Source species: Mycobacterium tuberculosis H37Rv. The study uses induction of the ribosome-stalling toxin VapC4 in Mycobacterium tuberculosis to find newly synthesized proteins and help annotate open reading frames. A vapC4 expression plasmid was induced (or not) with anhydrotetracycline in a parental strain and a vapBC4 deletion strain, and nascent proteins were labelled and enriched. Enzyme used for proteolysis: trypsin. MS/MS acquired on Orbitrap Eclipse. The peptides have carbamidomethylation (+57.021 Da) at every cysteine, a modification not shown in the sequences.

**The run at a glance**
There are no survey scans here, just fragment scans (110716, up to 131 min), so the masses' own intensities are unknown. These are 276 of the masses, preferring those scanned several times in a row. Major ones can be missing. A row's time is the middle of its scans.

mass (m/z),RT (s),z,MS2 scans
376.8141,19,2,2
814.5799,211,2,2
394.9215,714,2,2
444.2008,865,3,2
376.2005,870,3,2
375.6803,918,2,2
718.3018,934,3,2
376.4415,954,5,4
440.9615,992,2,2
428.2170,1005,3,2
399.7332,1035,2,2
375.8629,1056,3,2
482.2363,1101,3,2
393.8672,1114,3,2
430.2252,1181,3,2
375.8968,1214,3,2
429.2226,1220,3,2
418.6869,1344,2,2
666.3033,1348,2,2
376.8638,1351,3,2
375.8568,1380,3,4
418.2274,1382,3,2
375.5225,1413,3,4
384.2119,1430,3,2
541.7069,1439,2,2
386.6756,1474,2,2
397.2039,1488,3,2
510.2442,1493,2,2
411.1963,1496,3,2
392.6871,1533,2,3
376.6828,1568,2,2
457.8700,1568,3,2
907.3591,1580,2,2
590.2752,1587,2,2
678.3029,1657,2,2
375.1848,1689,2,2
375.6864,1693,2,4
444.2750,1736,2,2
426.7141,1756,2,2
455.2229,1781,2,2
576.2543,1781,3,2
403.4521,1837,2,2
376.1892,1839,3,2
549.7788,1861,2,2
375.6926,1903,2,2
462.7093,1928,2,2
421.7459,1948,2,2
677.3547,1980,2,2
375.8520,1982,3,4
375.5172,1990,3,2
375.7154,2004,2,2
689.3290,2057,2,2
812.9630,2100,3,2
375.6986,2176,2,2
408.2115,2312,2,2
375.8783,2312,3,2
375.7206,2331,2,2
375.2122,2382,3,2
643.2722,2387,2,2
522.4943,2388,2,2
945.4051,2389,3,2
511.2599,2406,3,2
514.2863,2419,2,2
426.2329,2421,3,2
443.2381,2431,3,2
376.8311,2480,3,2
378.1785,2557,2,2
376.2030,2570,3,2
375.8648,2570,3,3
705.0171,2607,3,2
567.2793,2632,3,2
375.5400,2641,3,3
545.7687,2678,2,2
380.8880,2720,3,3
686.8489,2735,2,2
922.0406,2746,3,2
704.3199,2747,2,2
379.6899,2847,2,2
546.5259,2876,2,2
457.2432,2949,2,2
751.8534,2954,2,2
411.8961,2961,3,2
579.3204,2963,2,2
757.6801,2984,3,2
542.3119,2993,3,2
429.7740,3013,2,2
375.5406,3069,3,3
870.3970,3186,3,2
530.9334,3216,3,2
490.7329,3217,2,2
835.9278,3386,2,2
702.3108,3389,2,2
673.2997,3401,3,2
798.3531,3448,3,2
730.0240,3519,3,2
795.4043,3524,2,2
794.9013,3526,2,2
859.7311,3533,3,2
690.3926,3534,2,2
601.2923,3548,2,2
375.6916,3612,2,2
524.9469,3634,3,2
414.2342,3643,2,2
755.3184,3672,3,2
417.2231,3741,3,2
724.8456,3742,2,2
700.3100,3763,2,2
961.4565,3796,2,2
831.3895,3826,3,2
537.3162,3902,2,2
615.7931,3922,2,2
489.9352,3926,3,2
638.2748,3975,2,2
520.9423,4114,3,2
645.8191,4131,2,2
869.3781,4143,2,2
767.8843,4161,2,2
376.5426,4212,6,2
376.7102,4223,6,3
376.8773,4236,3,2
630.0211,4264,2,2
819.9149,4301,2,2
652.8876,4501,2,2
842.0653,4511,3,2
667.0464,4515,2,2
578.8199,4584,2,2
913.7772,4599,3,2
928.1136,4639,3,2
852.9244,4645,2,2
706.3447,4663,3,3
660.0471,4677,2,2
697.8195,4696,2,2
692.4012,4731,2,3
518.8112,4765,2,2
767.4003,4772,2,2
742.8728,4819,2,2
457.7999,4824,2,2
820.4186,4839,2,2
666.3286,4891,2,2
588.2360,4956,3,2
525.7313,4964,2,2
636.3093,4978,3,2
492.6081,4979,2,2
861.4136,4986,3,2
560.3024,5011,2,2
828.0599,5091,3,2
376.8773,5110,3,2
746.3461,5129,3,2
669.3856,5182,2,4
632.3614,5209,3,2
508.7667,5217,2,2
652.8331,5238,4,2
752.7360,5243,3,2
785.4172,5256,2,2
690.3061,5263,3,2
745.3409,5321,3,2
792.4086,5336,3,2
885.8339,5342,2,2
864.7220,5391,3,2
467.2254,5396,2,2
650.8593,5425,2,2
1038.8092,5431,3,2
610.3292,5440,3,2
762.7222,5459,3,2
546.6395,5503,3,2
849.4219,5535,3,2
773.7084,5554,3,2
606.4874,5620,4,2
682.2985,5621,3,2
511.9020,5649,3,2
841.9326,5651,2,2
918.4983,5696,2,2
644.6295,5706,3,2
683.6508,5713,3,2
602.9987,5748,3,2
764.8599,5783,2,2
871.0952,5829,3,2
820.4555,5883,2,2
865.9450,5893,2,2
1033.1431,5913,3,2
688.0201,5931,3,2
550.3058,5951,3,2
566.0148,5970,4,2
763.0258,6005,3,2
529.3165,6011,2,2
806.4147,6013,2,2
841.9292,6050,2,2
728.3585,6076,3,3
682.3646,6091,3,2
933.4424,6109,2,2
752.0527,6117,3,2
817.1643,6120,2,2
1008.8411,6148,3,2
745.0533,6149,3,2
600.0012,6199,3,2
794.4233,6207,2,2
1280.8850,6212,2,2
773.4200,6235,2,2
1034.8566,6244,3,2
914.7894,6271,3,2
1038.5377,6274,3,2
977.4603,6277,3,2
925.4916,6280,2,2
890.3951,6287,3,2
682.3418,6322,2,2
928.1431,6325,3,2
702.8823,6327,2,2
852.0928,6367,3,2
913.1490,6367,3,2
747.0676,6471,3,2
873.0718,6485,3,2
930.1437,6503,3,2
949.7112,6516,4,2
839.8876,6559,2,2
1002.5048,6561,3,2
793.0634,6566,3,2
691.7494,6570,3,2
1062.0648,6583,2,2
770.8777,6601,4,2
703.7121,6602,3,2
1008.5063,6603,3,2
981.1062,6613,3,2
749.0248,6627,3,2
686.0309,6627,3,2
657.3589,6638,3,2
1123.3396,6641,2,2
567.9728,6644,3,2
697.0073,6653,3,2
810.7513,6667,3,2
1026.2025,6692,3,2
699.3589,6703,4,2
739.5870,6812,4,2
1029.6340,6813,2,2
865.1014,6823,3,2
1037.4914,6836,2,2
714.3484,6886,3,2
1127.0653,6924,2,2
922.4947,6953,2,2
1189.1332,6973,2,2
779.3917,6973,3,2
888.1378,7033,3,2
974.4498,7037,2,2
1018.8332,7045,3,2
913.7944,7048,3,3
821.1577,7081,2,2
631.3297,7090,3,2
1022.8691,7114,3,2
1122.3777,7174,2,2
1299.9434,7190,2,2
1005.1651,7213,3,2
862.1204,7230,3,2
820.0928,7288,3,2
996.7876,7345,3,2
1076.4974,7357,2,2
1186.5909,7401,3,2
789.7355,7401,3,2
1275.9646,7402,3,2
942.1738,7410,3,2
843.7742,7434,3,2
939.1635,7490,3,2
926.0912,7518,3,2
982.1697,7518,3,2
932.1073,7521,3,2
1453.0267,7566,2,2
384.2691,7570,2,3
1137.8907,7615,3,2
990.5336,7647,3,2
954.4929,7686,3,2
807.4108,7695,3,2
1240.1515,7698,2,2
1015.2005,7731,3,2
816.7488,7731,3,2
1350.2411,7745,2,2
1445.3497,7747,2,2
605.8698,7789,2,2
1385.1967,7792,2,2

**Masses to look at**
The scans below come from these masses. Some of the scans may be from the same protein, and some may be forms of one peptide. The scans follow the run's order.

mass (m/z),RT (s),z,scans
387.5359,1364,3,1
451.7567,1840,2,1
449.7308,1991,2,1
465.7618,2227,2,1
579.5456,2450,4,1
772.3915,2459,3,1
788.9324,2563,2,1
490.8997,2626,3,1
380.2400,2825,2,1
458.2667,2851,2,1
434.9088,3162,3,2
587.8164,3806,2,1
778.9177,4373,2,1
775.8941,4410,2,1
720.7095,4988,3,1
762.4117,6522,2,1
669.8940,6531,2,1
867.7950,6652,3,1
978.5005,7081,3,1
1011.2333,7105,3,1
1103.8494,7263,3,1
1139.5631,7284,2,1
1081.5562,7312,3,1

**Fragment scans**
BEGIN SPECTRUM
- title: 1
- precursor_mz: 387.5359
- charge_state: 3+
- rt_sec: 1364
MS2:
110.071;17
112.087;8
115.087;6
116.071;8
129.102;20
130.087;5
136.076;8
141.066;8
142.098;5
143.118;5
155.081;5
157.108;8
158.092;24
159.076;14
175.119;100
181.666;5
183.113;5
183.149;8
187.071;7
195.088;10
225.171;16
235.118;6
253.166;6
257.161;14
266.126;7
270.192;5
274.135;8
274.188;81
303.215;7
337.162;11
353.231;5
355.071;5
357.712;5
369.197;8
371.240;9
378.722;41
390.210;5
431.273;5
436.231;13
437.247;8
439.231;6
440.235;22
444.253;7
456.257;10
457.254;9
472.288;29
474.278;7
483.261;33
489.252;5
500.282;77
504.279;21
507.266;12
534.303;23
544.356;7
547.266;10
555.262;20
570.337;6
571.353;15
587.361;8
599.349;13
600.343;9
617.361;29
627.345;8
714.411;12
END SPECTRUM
Plausible peptides:
  GHAAVAVDAGHR | 99%
Protein: Probable metallo-hydrolase Rv2300c (Rv2300c, P9WLD7)
Annotated peaks:
175.119	y1
369.197	y3
440.235	y4
555.262	y5
195.088	b2
266.126	b3
337.162	b4
436.231	b5
507.266	b6
157.108	y1-H2O
158.092	y1-NH3
439.231	y9-H2O++
489.252	b6-H2O
110.071	immonium H
112.087	immonium R-NH3

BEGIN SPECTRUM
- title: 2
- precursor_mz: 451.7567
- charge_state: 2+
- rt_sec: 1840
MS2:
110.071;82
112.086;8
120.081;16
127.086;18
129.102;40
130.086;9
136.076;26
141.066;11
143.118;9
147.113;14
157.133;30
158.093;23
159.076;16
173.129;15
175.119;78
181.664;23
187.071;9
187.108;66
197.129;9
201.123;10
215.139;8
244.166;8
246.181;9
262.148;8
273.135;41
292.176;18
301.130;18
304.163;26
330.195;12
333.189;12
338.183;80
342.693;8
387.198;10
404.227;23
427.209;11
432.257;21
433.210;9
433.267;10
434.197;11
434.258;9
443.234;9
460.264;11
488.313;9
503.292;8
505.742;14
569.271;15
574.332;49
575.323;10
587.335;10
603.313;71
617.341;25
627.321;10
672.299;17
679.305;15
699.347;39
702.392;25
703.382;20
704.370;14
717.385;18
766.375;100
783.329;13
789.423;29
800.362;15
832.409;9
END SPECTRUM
Plausible peptides:
  ISQGLAASR | 99%
Protein: Conserved 13E12 repeat family protein (Rv0515, O33360)
Annotated peaks:
175.119	y1
262.148	y2
333.189	y3
404.227	y4
574.332	y6
702.392	y7
789.423	y8
201.123	b2
158.093	y1-NH3
387.198	y4-NH3
342.693	y7-H2O++
173.129	a2
112.086	immonium R-NH3

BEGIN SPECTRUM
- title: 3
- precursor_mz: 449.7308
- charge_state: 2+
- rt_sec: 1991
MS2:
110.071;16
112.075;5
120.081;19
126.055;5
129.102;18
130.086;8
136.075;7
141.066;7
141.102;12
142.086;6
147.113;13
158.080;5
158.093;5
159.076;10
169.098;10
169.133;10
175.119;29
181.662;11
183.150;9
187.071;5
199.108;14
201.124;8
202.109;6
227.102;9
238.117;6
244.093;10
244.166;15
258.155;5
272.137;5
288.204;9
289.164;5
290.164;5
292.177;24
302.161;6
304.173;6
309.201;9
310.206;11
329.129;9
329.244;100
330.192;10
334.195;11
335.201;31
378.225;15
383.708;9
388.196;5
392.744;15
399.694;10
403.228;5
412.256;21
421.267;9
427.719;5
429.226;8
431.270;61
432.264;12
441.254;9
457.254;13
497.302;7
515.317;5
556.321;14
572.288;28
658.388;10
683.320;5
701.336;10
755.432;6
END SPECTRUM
Plausible peptides: unassigned

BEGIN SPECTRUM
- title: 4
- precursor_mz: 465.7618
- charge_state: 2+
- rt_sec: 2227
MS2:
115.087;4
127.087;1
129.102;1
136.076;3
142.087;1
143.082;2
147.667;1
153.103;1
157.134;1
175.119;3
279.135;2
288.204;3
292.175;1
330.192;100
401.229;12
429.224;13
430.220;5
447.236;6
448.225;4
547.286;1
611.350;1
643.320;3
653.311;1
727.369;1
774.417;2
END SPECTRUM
Plausible peptides:
  RYPPELR | 90%
Protein: Insertion element IS6110 uncharacterized 12.0 kDa protein (Rv0795, P9WKH5) (or a close relative)
Annotated peaks:
175.119	y1
288.204	y2
611.350	y5
774.417	y6
643.320	b5
292.175	a2
136.076	immonium Y

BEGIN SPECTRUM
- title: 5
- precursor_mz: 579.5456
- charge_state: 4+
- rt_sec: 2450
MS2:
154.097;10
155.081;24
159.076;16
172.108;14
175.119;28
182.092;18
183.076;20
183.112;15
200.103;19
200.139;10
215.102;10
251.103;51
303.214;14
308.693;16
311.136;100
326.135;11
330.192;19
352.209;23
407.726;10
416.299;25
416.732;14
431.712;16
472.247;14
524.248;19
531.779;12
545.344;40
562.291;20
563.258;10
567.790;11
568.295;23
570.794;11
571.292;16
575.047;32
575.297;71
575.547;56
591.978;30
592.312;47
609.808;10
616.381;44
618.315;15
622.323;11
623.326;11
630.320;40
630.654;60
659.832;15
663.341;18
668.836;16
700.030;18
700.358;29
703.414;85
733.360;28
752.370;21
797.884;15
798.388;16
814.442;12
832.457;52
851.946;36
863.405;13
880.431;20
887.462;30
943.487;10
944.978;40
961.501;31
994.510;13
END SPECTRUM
Plausible peptides:
  QAQVDAGARPGTTTEESAELKR | 60%
  QAQVDAGARPGTTTEESAEIKR | 35%
Protein: Insertion element IS6110 uncharacterized 12.0 kDa protein (Rv0795, P9WKH5) (or a close relative)
Annotated peaks for the first candidate:
175.119	y1
303.214	y2
416.299	y3
545.344	y4
616.381	y5
308.693	y5++
703.414	y6
352.209	y6++
832.457	y7
416.732	y7++
961.501	y8
531.779	y9++
851.946	y16++
568.295	y16+++
887.462	y17++
591.978	y17+++
944.978	y18++
630.320	y18+++
663.341	y19+++
200.103	b2
994.510	b10
200.139	y3-NH3++
814.442	y7-H2O
407.726	y7-H2O++
943.487	y8-H2O
472.247	y8-H2O++
182.092	b2-H2O
183.076	b2-NH3
311.136	b3-NH3
524.248	b5-H2O
880.431	b9-NH3
567.790	b12-H2O++
618.315	b13-H2O++
668.836	b14-H2O++
733.360	b15-H2O++
797.884	b16-H2O++
172.108	a2
575.047	p-H2O++++
575.297	p-NH3++++
155.081	PG internal
159.076	GT internal
215.102	VD internal
575.547	p-NH3++++ isotope
592.312	y17+++ isotope
630.654	y18+++ isotope
798.388	b16-H2O++ isotope

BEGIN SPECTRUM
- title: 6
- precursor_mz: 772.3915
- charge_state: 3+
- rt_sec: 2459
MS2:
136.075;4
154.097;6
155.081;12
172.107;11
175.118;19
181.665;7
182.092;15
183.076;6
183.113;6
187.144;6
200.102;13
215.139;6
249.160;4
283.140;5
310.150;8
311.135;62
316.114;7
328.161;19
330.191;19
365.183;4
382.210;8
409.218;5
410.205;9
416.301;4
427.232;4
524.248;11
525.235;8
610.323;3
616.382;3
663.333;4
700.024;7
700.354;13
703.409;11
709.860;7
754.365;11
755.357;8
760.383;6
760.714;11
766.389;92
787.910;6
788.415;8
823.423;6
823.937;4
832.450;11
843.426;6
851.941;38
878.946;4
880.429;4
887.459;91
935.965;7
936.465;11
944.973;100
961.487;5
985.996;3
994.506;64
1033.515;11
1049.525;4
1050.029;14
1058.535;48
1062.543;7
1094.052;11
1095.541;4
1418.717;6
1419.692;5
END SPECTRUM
Plausible peptides:
  QAQVDAGARPGTTTEESAELKR | 60%
  QAQVDAGARPGTTTEESAEIKR | 35%
Protein: Insertion element IS6110 uncharacterized 12.0 kDa protein (Rv0795, P9WKH5) (or a close relative)
Annotated peaks for the first candidate:
175.118	y1
416.301	y3
616.382	y5
703.409	y6
832.450	y7
961.487	y8
1062.543	y9
1418.717	y13
709.860	y13++
787.910	y14++
823.423	y15++
851.941	y16++
887.459	y17++
944.973	y18++
1058.535	y20++
1094.052	y21++
200.102	b2
328.161	b3
427.232	b4
994.506	b10
843.426	y16-NH3++
878.946	y17-NH3++
935.965	y18-H2O++
936.465	y18-NH3++
985.996	y19-NH3++
1049.525	y20-H2O++
1050.029	y20-NH3++
182.092	b2-H2O
183.076	b2-NH3
310.150	b3-H2O
311.135	b3-NH3
409.218	b4-H2O
410.205	b4-NH3
524.248	b5-H2O
525.235	b5-NH3
880.429	b9-NH3
1033.515	b11-H2O
172.107	a2
766.389	p-H2O+++
155.081	PG internal
788.415	y14++ isotope

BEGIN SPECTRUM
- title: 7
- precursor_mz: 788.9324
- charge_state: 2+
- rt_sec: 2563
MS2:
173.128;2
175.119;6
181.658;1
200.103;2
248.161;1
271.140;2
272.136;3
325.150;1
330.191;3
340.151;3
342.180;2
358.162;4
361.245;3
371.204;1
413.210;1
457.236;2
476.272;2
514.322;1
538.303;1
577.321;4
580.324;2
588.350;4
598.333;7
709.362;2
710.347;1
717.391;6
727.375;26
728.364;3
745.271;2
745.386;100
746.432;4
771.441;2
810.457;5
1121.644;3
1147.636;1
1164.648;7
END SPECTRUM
Plausible peptides: unassigned

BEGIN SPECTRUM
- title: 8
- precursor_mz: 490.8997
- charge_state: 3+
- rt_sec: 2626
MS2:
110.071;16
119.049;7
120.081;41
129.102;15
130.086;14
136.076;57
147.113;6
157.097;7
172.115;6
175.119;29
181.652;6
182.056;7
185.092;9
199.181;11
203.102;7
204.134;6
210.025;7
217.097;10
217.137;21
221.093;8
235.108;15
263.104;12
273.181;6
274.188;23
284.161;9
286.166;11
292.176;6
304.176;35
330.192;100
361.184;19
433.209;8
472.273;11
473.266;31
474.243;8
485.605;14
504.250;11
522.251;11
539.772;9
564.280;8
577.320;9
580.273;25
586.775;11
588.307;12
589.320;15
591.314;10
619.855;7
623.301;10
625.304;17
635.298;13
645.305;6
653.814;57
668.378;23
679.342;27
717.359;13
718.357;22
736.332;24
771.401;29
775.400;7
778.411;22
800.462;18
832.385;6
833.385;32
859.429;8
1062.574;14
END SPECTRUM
Plausible peptides:
  YGGNAMTDDTLRR as its M+1 isotope | 99%
Protein: Acetylglutamate kinase (argB, P9WQ01)
Annotated peaks:
175.119	y1
273.181	y4++
775.400	y6
504.250	y8++
539.772	y9++
625.304	y11++
653.814	y12++
221.093	b2
859.429	y7-NH3
645.305	y12-NH3++
136.076	immonium Y

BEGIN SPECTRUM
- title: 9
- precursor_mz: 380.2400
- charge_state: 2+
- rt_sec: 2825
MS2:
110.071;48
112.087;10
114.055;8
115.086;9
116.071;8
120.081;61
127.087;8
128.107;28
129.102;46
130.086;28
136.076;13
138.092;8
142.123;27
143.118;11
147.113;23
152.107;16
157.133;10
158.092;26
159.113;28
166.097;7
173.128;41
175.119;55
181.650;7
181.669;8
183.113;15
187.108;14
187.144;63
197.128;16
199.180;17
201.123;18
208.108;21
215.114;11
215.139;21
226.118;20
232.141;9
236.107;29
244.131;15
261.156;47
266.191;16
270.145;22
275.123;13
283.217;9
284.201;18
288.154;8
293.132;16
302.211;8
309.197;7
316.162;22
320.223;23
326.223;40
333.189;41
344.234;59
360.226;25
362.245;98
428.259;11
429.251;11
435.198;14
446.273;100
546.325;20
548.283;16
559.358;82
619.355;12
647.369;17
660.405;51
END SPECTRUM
Plausible peptides:
  VTILTGR | 99%
Protein: ESX-1 secretion system protein EccD1 (eccD1, P9WNQ7)
Annotated peaks:
175.119	y1
232.141	y2
333.189	y3
446.273	y4
559.358	y5
660.405	y6
201.123	b2
158.092	y1-NH3
215.114	y2-NH3
316.162	y3-NH3
428.259	y4-H2O
429.251	y4-NH3
183.113	b2-H2O
173.128	a2
112.087	immonium R-NH3

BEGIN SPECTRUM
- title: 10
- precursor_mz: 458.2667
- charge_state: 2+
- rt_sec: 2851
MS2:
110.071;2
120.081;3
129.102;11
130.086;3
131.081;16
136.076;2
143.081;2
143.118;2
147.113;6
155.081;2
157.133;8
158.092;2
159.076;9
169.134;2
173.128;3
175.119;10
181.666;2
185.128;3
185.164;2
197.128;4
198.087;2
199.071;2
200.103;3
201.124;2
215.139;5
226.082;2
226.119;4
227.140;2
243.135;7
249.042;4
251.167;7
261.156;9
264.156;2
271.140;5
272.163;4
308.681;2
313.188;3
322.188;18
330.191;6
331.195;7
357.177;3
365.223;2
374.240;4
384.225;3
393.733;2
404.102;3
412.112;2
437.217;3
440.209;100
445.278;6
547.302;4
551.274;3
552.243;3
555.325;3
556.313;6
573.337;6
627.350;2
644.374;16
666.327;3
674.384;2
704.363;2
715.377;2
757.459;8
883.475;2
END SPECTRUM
Plausible peptides:
  SALAQALNK | 99%
Protein: Small ribosomal subunit protein bS20 (rpsT, P9WH41)
Annotated peaks:
147.113	y1
261.156	y2
374.240	y3
445.278	y4
573.337	y5
644.374	y6
757.459	y7
159.076	b2
272.163	b3
129.102	y1-H2O
130.086	y1-NH3
556.313	y5-NH3
627.350	y6-NH3
131.081	a2
271.140	AQA internal
313.188	LAQ internal
384.225	ALAQ internal

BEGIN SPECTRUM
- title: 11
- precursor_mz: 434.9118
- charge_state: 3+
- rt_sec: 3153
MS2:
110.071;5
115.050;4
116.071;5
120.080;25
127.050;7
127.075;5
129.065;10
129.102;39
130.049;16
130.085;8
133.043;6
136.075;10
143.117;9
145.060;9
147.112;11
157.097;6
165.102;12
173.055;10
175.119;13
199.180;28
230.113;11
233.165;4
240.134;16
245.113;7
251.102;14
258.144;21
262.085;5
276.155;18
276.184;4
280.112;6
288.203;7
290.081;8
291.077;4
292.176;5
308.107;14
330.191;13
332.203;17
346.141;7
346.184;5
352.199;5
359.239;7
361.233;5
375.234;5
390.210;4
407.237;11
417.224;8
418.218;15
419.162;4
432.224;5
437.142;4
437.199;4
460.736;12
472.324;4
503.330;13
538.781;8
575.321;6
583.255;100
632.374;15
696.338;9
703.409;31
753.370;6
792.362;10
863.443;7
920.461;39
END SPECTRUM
Plausible peptides:
  LLGVGCAETVRK | 99%
Protein: Insertion element IS6110 uncharacterized 12.0 kDa protein (Rv0795, P9WKH5)
Annotated peaks:
147.112	y1
503.330	y4
632.374	y5
703.409	y6
863.443	y7
432.224	y7++
920.461	y8
460.736	y8++
538.781	y10++
129.102	y1-H2O
130.085	y1-NH3
199.180	a2
133.043	immonium C(cam)

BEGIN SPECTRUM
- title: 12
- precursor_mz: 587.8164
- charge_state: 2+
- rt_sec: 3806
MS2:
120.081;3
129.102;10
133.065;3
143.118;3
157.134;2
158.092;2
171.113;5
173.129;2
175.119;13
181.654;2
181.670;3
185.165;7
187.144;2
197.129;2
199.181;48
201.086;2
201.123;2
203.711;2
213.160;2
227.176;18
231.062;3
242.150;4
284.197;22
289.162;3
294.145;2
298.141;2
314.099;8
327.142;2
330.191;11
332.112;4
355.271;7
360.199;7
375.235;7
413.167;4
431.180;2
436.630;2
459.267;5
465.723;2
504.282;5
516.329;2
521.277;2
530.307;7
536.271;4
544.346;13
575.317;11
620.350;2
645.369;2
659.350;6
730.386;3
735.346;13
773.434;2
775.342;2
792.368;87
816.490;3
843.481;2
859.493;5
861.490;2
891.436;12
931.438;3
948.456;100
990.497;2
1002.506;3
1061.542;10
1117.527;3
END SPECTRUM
Compared with scan 11, the neutral mass is about 128.10 Da lighter. Shifted by that mass: that scan's y4 to 375.235 (y3 here), y5 to 504.282 (y4 here), y6 to 575.317 (y5 here), y7 to 735.346 (y6 here), y8 to 792.368 (y7 here).
Plausible peptides:
  LLGVGCAETVR | 99%
Protein: Insertion element IS6110 uncharacterized 12.0 kDa protein (Rv0795, P9WKH5)
Annotated peaks:
175.119	y1
375.235	y3
504.282	y4
575.317	y5
735.346	y6
792.368	y7
891.436	y8
948.456	y9
1061.542	y10
227.176	b2
284.197	b3
158.092	y1-NH3
775.342	y7-NH3
931.438	y9-NH3
465.723	y9-H2O++
199.181	a2
143.118	LG-CO internal
171.113	LG internal
173.129	TV-CO internal
201.086	AE internal
201.123	TV internal
Probably co-isolated: DDTVIVDGGGTAEAVANR, charge 3, m/z 587.29; its peaks: b2 231.062, y2 289.162, b3 332.112, y3 360.199, b4 431.180, y4 459.267, y5 530.307, y6 659.350, y7 730.386, y12 1117.527

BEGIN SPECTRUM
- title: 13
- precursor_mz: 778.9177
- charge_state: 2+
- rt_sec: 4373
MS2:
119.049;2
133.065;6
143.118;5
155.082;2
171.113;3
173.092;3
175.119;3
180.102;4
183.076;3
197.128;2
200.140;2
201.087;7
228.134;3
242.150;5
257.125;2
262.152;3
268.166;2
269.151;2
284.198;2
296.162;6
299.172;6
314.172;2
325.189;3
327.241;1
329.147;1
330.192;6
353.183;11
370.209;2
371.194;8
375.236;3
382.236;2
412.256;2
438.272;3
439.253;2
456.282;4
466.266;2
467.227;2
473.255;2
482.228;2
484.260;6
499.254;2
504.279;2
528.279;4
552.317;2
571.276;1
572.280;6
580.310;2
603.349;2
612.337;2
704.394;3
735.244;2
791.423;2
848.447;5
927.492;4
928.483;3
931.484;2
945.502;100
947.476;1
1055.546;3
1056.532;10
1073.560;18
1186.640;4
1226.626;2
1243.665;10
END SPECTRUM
Plausible peptides:
  EALGLQPGSTVEISR | 99%
Protein: Antitoxin VapB27 (vapB27, O07779)
Annotated peaks:
175.119	y1
262.152	y2
375.236	y3
504.279	y4
603.349	y5
704.394	y6
791.423	y7
848.447	y8
945.502	y9
473.255	y9++
1073.560	y10
1186.640	y11
1243.665	y12
201.087	b2
314.172	b3
371.194	b4
612.337	b6
927.492	y9-H2O
928.483	y9-NH3
1055.546	y10-H2O
1056.532	y10-NH3
528.279	y10-H2O++
183.076	b2-H2O
296.162	b3-H2O
353.183	b4-H2O
466.266	b5-H2O
173.092	a2
143.118	LG-CO internal
155.082	PG internal
171.113	LG internal
242.150	LQ internal
284.198	LGL internal
299.172	GLQ internal
412.256	LGLQ internal
571.276	PGSTVE internal

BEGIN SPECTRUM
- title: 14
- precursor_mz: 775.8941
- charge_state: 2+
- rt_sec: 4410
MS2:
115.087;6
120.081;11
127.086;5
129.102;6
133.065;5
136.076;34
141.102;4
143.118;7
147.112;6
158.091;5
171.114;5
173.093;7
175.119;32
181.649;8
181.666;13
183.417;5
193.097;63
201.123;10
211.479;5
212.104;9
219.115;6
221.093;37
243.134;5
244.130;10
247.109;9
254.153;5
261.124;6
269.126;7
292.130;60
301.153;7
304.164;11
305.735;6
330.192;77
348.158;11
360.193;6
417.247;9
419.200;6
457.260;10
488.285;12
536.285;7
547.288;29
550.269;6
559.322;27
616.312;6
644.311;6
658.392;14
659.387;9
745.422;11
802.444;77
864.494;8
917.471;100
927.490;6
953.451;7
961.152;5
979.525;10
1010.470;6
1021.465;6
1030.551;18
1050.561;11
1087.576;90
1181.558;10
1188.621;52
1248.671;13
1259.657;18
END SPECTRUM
Plausible peptides:
  GYAATGIDGSVAAIER | 99%
Protein: Methyltransferase domain-containing protein (Rv2675c, I6Y1G8)
Annotated peaks:
175.119	y1
304.164	y2
417.247	y3
488.285	y4
559.322	y5
658.392	y6
745.422	y7
802.444	y8
917.471	y9
1030.551	y10
1087.576	y11
1188.621	y12
1259.657	y13
221.093	b2
292.130	b3
158.091	y1-NH3
616.312	b7-H2O
193.097	a2
143.118	GI-CO internal
171.114	GI internal
173.093	AT internal
243.134	IE internal
244.130	AAT internal
301.153	AATG internal
136.076	immonium Y

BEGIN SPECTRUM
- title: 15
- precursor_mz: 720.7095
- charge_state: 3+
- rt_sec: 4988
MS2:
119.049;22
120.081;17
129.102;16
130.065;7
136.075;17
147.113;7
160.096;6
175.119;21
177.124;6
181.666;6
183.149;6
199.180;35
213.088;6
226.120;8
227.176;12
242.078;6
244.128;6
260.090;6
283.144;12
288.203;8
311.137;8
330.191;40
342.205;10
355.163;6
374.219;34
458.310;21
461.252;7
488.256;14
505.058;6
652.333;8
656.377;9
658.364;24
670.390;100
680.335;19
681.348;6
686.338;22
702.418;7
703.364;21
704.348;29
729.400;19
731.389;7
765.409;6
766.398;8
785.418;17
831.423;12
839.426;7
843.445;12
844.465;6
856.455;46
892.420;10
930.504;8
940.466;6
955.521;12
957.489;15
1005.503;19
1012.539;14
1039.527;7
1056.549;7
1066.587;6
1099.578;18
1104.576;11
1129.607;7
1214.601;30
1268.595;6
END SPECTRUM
Plausible peptides:
  VSAEHGVPDIVVNNAGIGQAGR | 90%
Protein: Probable oxidoreductase EphD (ephD, P9WGS3)
Annotated peaks:
175.119	y1
488.256	y5
658.364	y7
729.400	y8
843.445	y9
957.489	y10
1056.549	y11
680.335	b7
892.420	b9
1005.503	b10
1104.576	b11
940.466	y10-NH3
1039.527	y11-NH3
856.455	b18-H2O++
Probably co-isolated: LLDSGVADPDAVLR, charge 2, m/z 720.89; its peaks: b2 227.176, y2 288.203, b3 342.205, y4 458.310, y6 670.390, y7 785.418, y9 955.521, y10 1012.539, y11 1099.578, y12 1214.601

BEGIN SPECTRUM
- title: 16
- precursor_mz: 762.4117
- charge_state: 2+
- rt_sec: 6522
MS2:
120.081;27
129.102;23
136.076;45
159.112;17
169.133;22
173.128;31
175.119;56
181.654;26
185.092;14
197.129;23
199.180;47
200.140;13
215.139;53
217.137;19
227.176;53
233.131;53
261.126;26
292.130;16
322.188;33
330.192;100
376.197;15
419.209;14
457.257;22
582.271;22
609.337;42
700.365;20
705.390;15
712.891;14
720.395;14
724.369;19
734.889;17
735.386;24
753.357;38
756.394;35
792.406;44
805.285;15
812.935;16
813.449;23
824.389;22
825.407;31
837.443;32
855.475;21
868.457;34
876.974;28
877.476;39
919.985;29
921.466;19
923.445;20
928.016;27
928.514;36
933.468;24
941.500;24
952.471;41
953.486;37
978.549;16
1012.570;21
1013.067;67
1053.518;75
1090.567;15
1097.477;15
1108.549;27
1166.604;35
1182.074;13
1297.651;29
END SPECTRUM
Plausible peptides:
  LLMLTDIDGLYTR | 99%
Protein: Acetylglutamate kinase (argB, P9WQ01)
Annotated peaks:
175.119	y1
609.337	y5
724.369	y6
837.443	y7
952.471	y8
1053.518	y9
1166.604	y10
1297.651	y11
227.176	b2
199.180	a2
136.076	immonium Y

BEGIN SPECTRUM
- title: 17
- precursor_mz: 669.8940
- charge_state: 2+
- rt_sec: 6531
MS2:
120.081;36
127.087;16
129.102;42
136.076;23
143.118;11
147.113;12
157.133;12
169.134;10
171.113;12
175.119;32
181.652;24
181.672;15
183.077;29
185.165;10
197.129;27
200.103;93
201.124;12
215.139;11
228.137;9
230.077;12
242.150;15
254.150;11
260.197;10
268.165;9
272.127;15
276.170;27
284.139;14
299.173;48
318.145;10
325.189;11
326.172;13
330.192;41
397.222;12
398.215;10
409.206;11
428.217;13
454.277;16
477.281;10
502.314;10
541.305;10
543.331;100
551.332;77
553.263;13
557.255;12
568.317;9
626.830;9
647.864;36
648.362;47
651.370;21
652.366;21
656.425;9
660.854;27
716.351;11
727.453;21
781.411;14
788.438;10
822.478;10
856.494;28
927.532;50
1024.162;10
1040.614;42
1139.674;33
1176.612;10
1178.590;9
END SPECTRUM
Plausible peptides:
  AQVLAEALPWLK | 99%
Protein: Acetylglutamate kinase (argB, P9WQ01)
Annotated peaks:
147.113	y1
260.197	y2
543.331	y4
727.453	y6
856.494	y7
927.532	y8
1040.614	y9
200.103	b2
299.173	b3
129.102	y1-H2O
183.077	b2-NH3
272.127	AEA internal
397.222	LPW internal

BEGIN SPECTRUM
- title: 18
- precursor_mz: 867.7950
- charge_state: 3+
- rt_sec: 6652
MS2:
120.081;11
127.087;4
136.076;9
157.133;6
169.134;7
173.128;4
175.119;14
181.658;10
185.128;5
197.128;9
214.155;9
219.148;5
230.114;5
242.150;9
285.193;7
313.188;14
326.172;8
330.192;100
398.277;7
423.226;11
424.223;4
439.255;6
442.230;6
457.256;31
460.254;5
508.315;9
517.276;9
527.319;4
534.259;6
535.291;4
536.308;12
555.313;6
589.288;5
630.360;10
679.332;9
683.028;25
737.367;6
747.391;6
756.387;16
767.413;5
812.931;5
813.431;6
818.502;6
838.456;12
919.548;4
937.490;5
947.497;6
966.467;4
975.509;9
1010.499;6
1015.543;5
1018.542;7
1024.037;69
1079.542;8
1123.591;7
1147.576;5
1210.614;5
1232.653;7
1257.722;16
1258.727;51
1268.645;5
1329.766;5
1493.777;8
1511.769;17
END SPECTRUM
Plausible peptides:
  LAAGIEPPVELPFGSLGDAHGLAVDR | 98%
Protein: Probable conserved membrane protein (Rv3524, I6X7J6)
Annotated peaks:
175.119	y1
460.254	y4
630.360	y6
767.413	y7
838.456	y8
1010.499	y10
1123.591	y11
1210.614	y12
1511.769	y15
756.387	y15++
812.931	y16++
975.509	y19++
1024.037	y20++
185.128	b2
313.188	b4
555.313	b6
1493.777	y15-H2O
747.391	y15-H2O++
1079.542	y21-H2O++
157.133	a2
285.193	a4
527.319	a6
242.150	AGI internal
326.172	PVE internal
423.226	EPPV internal
439.255	PVEL internal
536.308	PPVEL internal
120.081	immonium F
813.431	y16++ isotope

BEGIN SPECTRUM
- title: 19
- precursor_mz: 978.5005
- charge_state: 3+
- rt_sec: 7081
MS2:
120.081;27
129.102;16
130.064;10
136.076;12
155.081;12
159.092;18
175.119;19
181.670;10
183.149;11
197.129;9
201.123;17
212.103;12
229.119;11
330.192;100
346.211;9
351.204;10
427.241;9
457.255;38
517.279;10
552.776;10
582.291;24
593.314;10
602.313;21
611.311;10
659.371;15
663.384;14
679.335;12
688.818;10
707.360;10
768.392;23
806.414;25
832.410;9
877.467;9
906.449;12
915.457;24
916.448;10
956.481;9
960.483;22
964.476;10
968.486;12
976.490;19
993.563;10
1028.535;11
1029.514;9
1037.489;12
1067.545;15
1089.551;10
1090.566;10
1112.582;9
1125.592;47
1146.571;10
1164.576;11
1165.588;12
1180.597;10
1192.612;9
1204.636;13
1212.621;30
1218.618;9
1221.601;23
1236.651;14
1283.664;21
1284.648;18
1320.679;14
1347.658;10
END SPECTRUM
Plausible peptides:
  GDGHIINVATWGVLSEASPLFSVYNASK as its M+1 isotope | 99%
Protein: Fatty acyl-CoA reductase Rv0547c (Rv0547c, O06413)
Annotated peaks:
582.291	y5
768.392	y7
915.457	y8
1028.535	y9
1125.592	y10
1212.621	y11
1283.664	y12
593.314	b6
707.360	b7
806.414	b8
877.467	b9
1164.576	b11
1221.601	b12
611.311	b12++
1320.679	b13
129.102	y1-H2O
1218.618	y23-NH3++
960.483	b10-H2O
1146.571	b11-H2O
120.081	immonium F
136.076	immonium Y
159.092	immonium W
1165.588	b11 isotope

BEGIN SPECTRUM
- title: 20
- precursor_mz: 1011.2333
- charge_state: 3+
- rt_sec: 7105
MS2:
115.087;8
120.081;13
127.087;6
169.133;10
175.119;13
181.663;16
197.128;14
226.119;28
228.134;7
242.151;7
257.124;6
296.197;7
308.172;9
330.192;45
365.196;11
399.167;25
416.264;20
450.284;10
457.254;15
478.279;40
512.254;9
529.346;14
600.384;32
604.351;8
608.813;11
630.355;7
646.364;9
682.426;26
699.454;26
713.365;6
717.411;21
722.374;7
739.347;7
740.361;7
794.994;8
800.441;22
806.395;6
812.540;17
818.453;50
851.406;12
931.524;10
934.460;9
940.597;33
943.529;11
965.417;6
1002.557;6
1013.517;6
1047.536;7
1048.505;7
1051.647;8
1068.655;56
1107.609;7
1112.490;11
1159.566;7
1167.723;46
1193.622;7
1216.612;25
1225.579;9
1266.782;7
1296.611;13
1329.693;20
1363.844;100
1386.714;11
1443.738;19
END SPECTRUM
Plausible peptides:
  VAHGLPAATPWDIGGPQPVVQQLVALGAIR | 99%
Protein: Methyltransferase domain-containing protein (Rv2675c, I6Y1G8)
Annotated peaks:
175.119	y1
416.264	y4
529.346	y5
600.384	y6
699.454	y7
812.540	y8
940.597	y9
1068.655	y10
1167.723	y11
1266.782	y12
1363.844	y13
682.426	y13++
308.172	b3
365.196	b4
478.279	b5
646.364	b7
717.411	b8
818.453	b9
1216.612	b12
608.813	b12++
1329.693	b13
1386.714	b14
1443.738	b15
722.374	b15++
800.441	b9-H2O
713.365	b15-H2O++
450.284	a5
169.133	PV-CO internal
197.128	PV internal
226.119	PQ internal
228.134	VQ internal
242.151	QL internal
257.124	QQ internal
296.197	PVV internal
399.167	PWD internal
512.254	PWDI internal

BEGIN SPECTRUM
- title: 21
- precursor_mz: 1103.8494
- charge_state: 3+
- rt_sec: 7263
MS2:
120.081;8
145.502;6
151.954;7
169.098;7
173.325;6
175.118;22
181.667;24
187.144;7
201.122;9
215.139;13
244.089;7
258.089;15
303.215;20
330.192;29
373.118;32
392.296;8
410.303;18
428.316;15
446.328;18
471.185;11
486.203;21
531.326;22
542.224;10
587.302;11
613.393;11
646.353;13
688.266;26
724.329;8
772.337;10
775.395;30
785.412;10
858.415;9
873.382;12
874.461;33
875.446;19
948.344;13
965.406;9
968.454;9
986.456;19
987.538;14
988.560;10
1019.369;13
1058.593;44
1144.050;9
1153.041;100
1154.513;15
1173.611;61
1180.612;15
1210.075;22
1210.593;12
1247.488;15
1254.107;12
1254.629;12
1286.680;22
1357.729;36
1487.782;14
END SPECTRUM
Plausible peptides:
  ITGDGGTAMSLPCDLSDMEAIDALVEDVEKR as its M+1 isotope | 90%
Protein: Fatty acyl-CoA reductase Rv0547c (Rv0547c, O06413)
Annotated peaks:
175.118	y1
303.215	y2
531.326	y4
646.353	y5
775.395	y6
874.461	y7
987.538	y8
1058.593	y9
1173.611	y10
587.302	y10++
1286.680	y11
1357.729	y12
1153.041	y20++
215.139	b2
858.415	y15-NH3++
1144.050	y20-H2O++
873.382	b10-H2O
986.456	b11-H2O
187.144	a2
201.122	SL internal
258.089	PC internal
373.118	PCD internal
486.203	LPCD internal

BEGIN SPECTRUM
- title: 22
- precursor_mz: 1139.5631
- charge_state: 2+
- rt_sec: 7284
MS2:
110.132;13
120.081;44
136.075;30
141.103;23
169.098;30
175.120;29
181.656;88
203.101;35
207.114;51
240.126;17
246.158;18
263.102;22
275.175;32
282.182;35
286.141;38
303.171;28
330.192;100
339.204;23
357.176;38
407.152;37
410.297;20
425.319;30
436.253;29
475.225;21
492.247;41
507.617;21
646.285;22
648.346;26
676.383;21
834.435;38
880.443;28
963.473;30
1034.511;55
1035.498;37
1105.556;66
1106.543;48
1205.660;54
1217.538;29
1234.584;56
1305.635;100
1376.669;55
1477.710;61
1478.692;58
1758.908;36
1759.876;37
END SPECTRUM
Plausible peptides:
  AYDGLPALTAAEAAEWMVTAAR | 99%
Protein: Fatty acyl-CoA reductase Rv0547c (Rv0547c, O06413)
Annotated peaks:
175.120	y1
246.158	y2
648.346	y6
834.435	y7
963.473	y8
1034.511	y9
1105.556	y10
1234.584	y11
1305.635	y12
1376.669	y13
1477.710	y14
1758.908	y17
407.152	b4
207.114	a2
141.103	PA-CO internal
169.098	PA internal
282.182	LPA internal
286.141	DGL internal
339.204	GLPA internal
136.075	immonium Y

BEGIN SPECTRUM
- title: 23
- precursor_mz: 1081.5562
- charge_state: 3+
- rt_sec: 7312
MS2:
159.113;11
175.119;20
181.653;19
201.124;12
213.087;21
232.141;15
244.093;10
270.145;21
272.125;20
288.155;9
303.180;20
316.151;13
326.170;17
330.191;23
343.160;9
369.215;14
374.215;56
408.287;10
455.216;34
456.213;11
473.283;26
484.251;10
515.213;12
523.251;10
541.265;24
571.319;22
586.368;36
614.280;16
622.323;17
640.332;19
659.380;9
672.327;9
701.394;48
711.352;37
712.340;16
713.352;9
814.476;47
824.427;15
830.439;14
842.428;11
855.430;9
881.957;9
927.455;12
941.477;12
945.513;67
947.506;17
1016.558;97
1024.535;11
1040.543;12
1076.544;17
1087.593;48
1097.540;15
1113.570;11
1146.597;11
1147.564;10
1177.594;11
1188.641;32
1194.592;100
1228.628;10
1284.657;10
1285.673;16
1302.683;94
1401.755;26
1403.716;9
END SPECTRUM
Plausible peptides:
  SVTVDGVATDIGLVGDVDQVNTAAMLDLVAAGR | 99%
Protein: Acetylglutamate kinase (argB, P9WQ01)
Annotated peaks:
175.119	y1
232.141	y2
303.180	y3
374.215	y4
473.283	y5
586.368	y6
701.394	y7
814.476	y8
945.513	y9
1016.558	y10
1087.593	y11
1188.641	y12
1302.683	y13
1401.755	y14
288.155	b3
270.145	b3-H2O
369.215	b4-H2O
541.265	b6-H2O
640.332	b7-H2O
1097.540	b12-H2O
159.113	a2
201.124	VT internal
244.093	DQ internal
272.125	VDG internal
316.151	TVD internal
343.160	VDQ internal

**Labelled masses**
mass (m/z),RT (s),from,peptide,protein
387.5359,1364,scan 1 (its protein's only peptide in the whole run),GHAAVAVDAGHR,Rv2300c (rests on one peptide)
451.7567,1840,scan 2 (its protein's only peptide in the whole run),ISQGLAASR,Conserved 13E12 repeat family protein (O33360) (rests on one peptide)
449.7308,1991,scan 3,unknown,-
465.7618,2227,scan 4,RYPPELR,Rv0795 (or a close relative)
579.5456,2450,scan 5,QAQVDAGARPGTTTEESAELKR (I or L uncertain),Rv0795 (or a close relative)
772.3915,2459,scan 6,QAQVDAGARPGTTTEESAELKR (I or L uncertain),Rv0795 (or a close relative)
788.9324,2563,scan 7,unknown,-
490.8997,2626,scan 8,YGGNAMTDDTLRR as its M+1 isotope,argB
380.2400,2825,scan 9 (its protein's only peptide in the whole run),VTILTGR,eccD1 (rests on one peptide)
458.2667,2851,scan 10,SALAQALNK,rpsT
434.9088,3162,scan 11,LLGVGCAETVRK,Rv0795
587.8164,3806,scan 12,LLGVGCAETVR,Rv0795
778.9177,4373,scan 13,EALGLQPGSTVEISR,vapB27
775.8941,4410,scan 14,GYAATGIDGSVAAIER,Methyltransferase domain-containing protein (I6Y1G8)
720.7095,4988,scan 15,VSAEHGVPDIVVNNAGIGQAGR,ephD
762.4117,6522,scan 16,LLMLTDIDGLYTR,argB
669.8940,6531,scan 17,AQVLAEALPWLK,argB
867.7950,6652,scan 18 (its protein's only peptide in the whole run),LAAGIEPPVELPFGSLGDAHGLAVDR,Probable conserved membrane protein (I6X7J6) (rests on one peptide)
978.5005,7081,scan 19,GDGHIINVATWGVLSEASPLFSVYNASK as its M+1 isotope,Rv0547c
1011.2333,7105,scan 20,VAHGLPAATPWDIGGPQPVVQQLVALGAIR,Methyltransferase domain-containing protein (I6Y1G8)
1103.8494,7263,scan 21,ITGDGGTAMSLPCDLSDMEAIDALVEDVEKR as its M+1 isotope,Rv0547c
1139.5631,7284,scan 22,AYDGLPALTAAEAAEWMVTAAR,Rv0547c
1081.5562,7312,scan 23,SVTVDGVATDIGLVGDVDQVNTAAMLDLVAAGR,argB

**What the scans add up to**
- Scans 4, 5, 6, 11 and 12: 4 peptides of Insertion element IS6110 uncharacterized 12.0 kDa protein (Rv0795, P9WKH5). These scans cover residues 8-14, 41-52 and 56-77 of its 108 residues. 2 of the peptides could also come from a close relative.
- Scans 8, 16, 17 and 23: 4 peptides of Acetylglutamate kinase (argB, P9WQ01). These scans cover residues 13-24, 35-47, 141-173 and 209-221 of its 294 residues.
- Scans 14 and 20: 2 peptides of Methyltransferase domain-containing protein (Rv2675c, I6Y1G8). These scans cover residues 22-51 and 72-87 of its 250 residues.
- Scans 19, 21 and 22: 3 peptides of Fatty acyl-CoA reductase Rv0547c (Rv0547c, O06413). These scans cover residues 84-114, 169-196 and 235-256 of its 294 residues.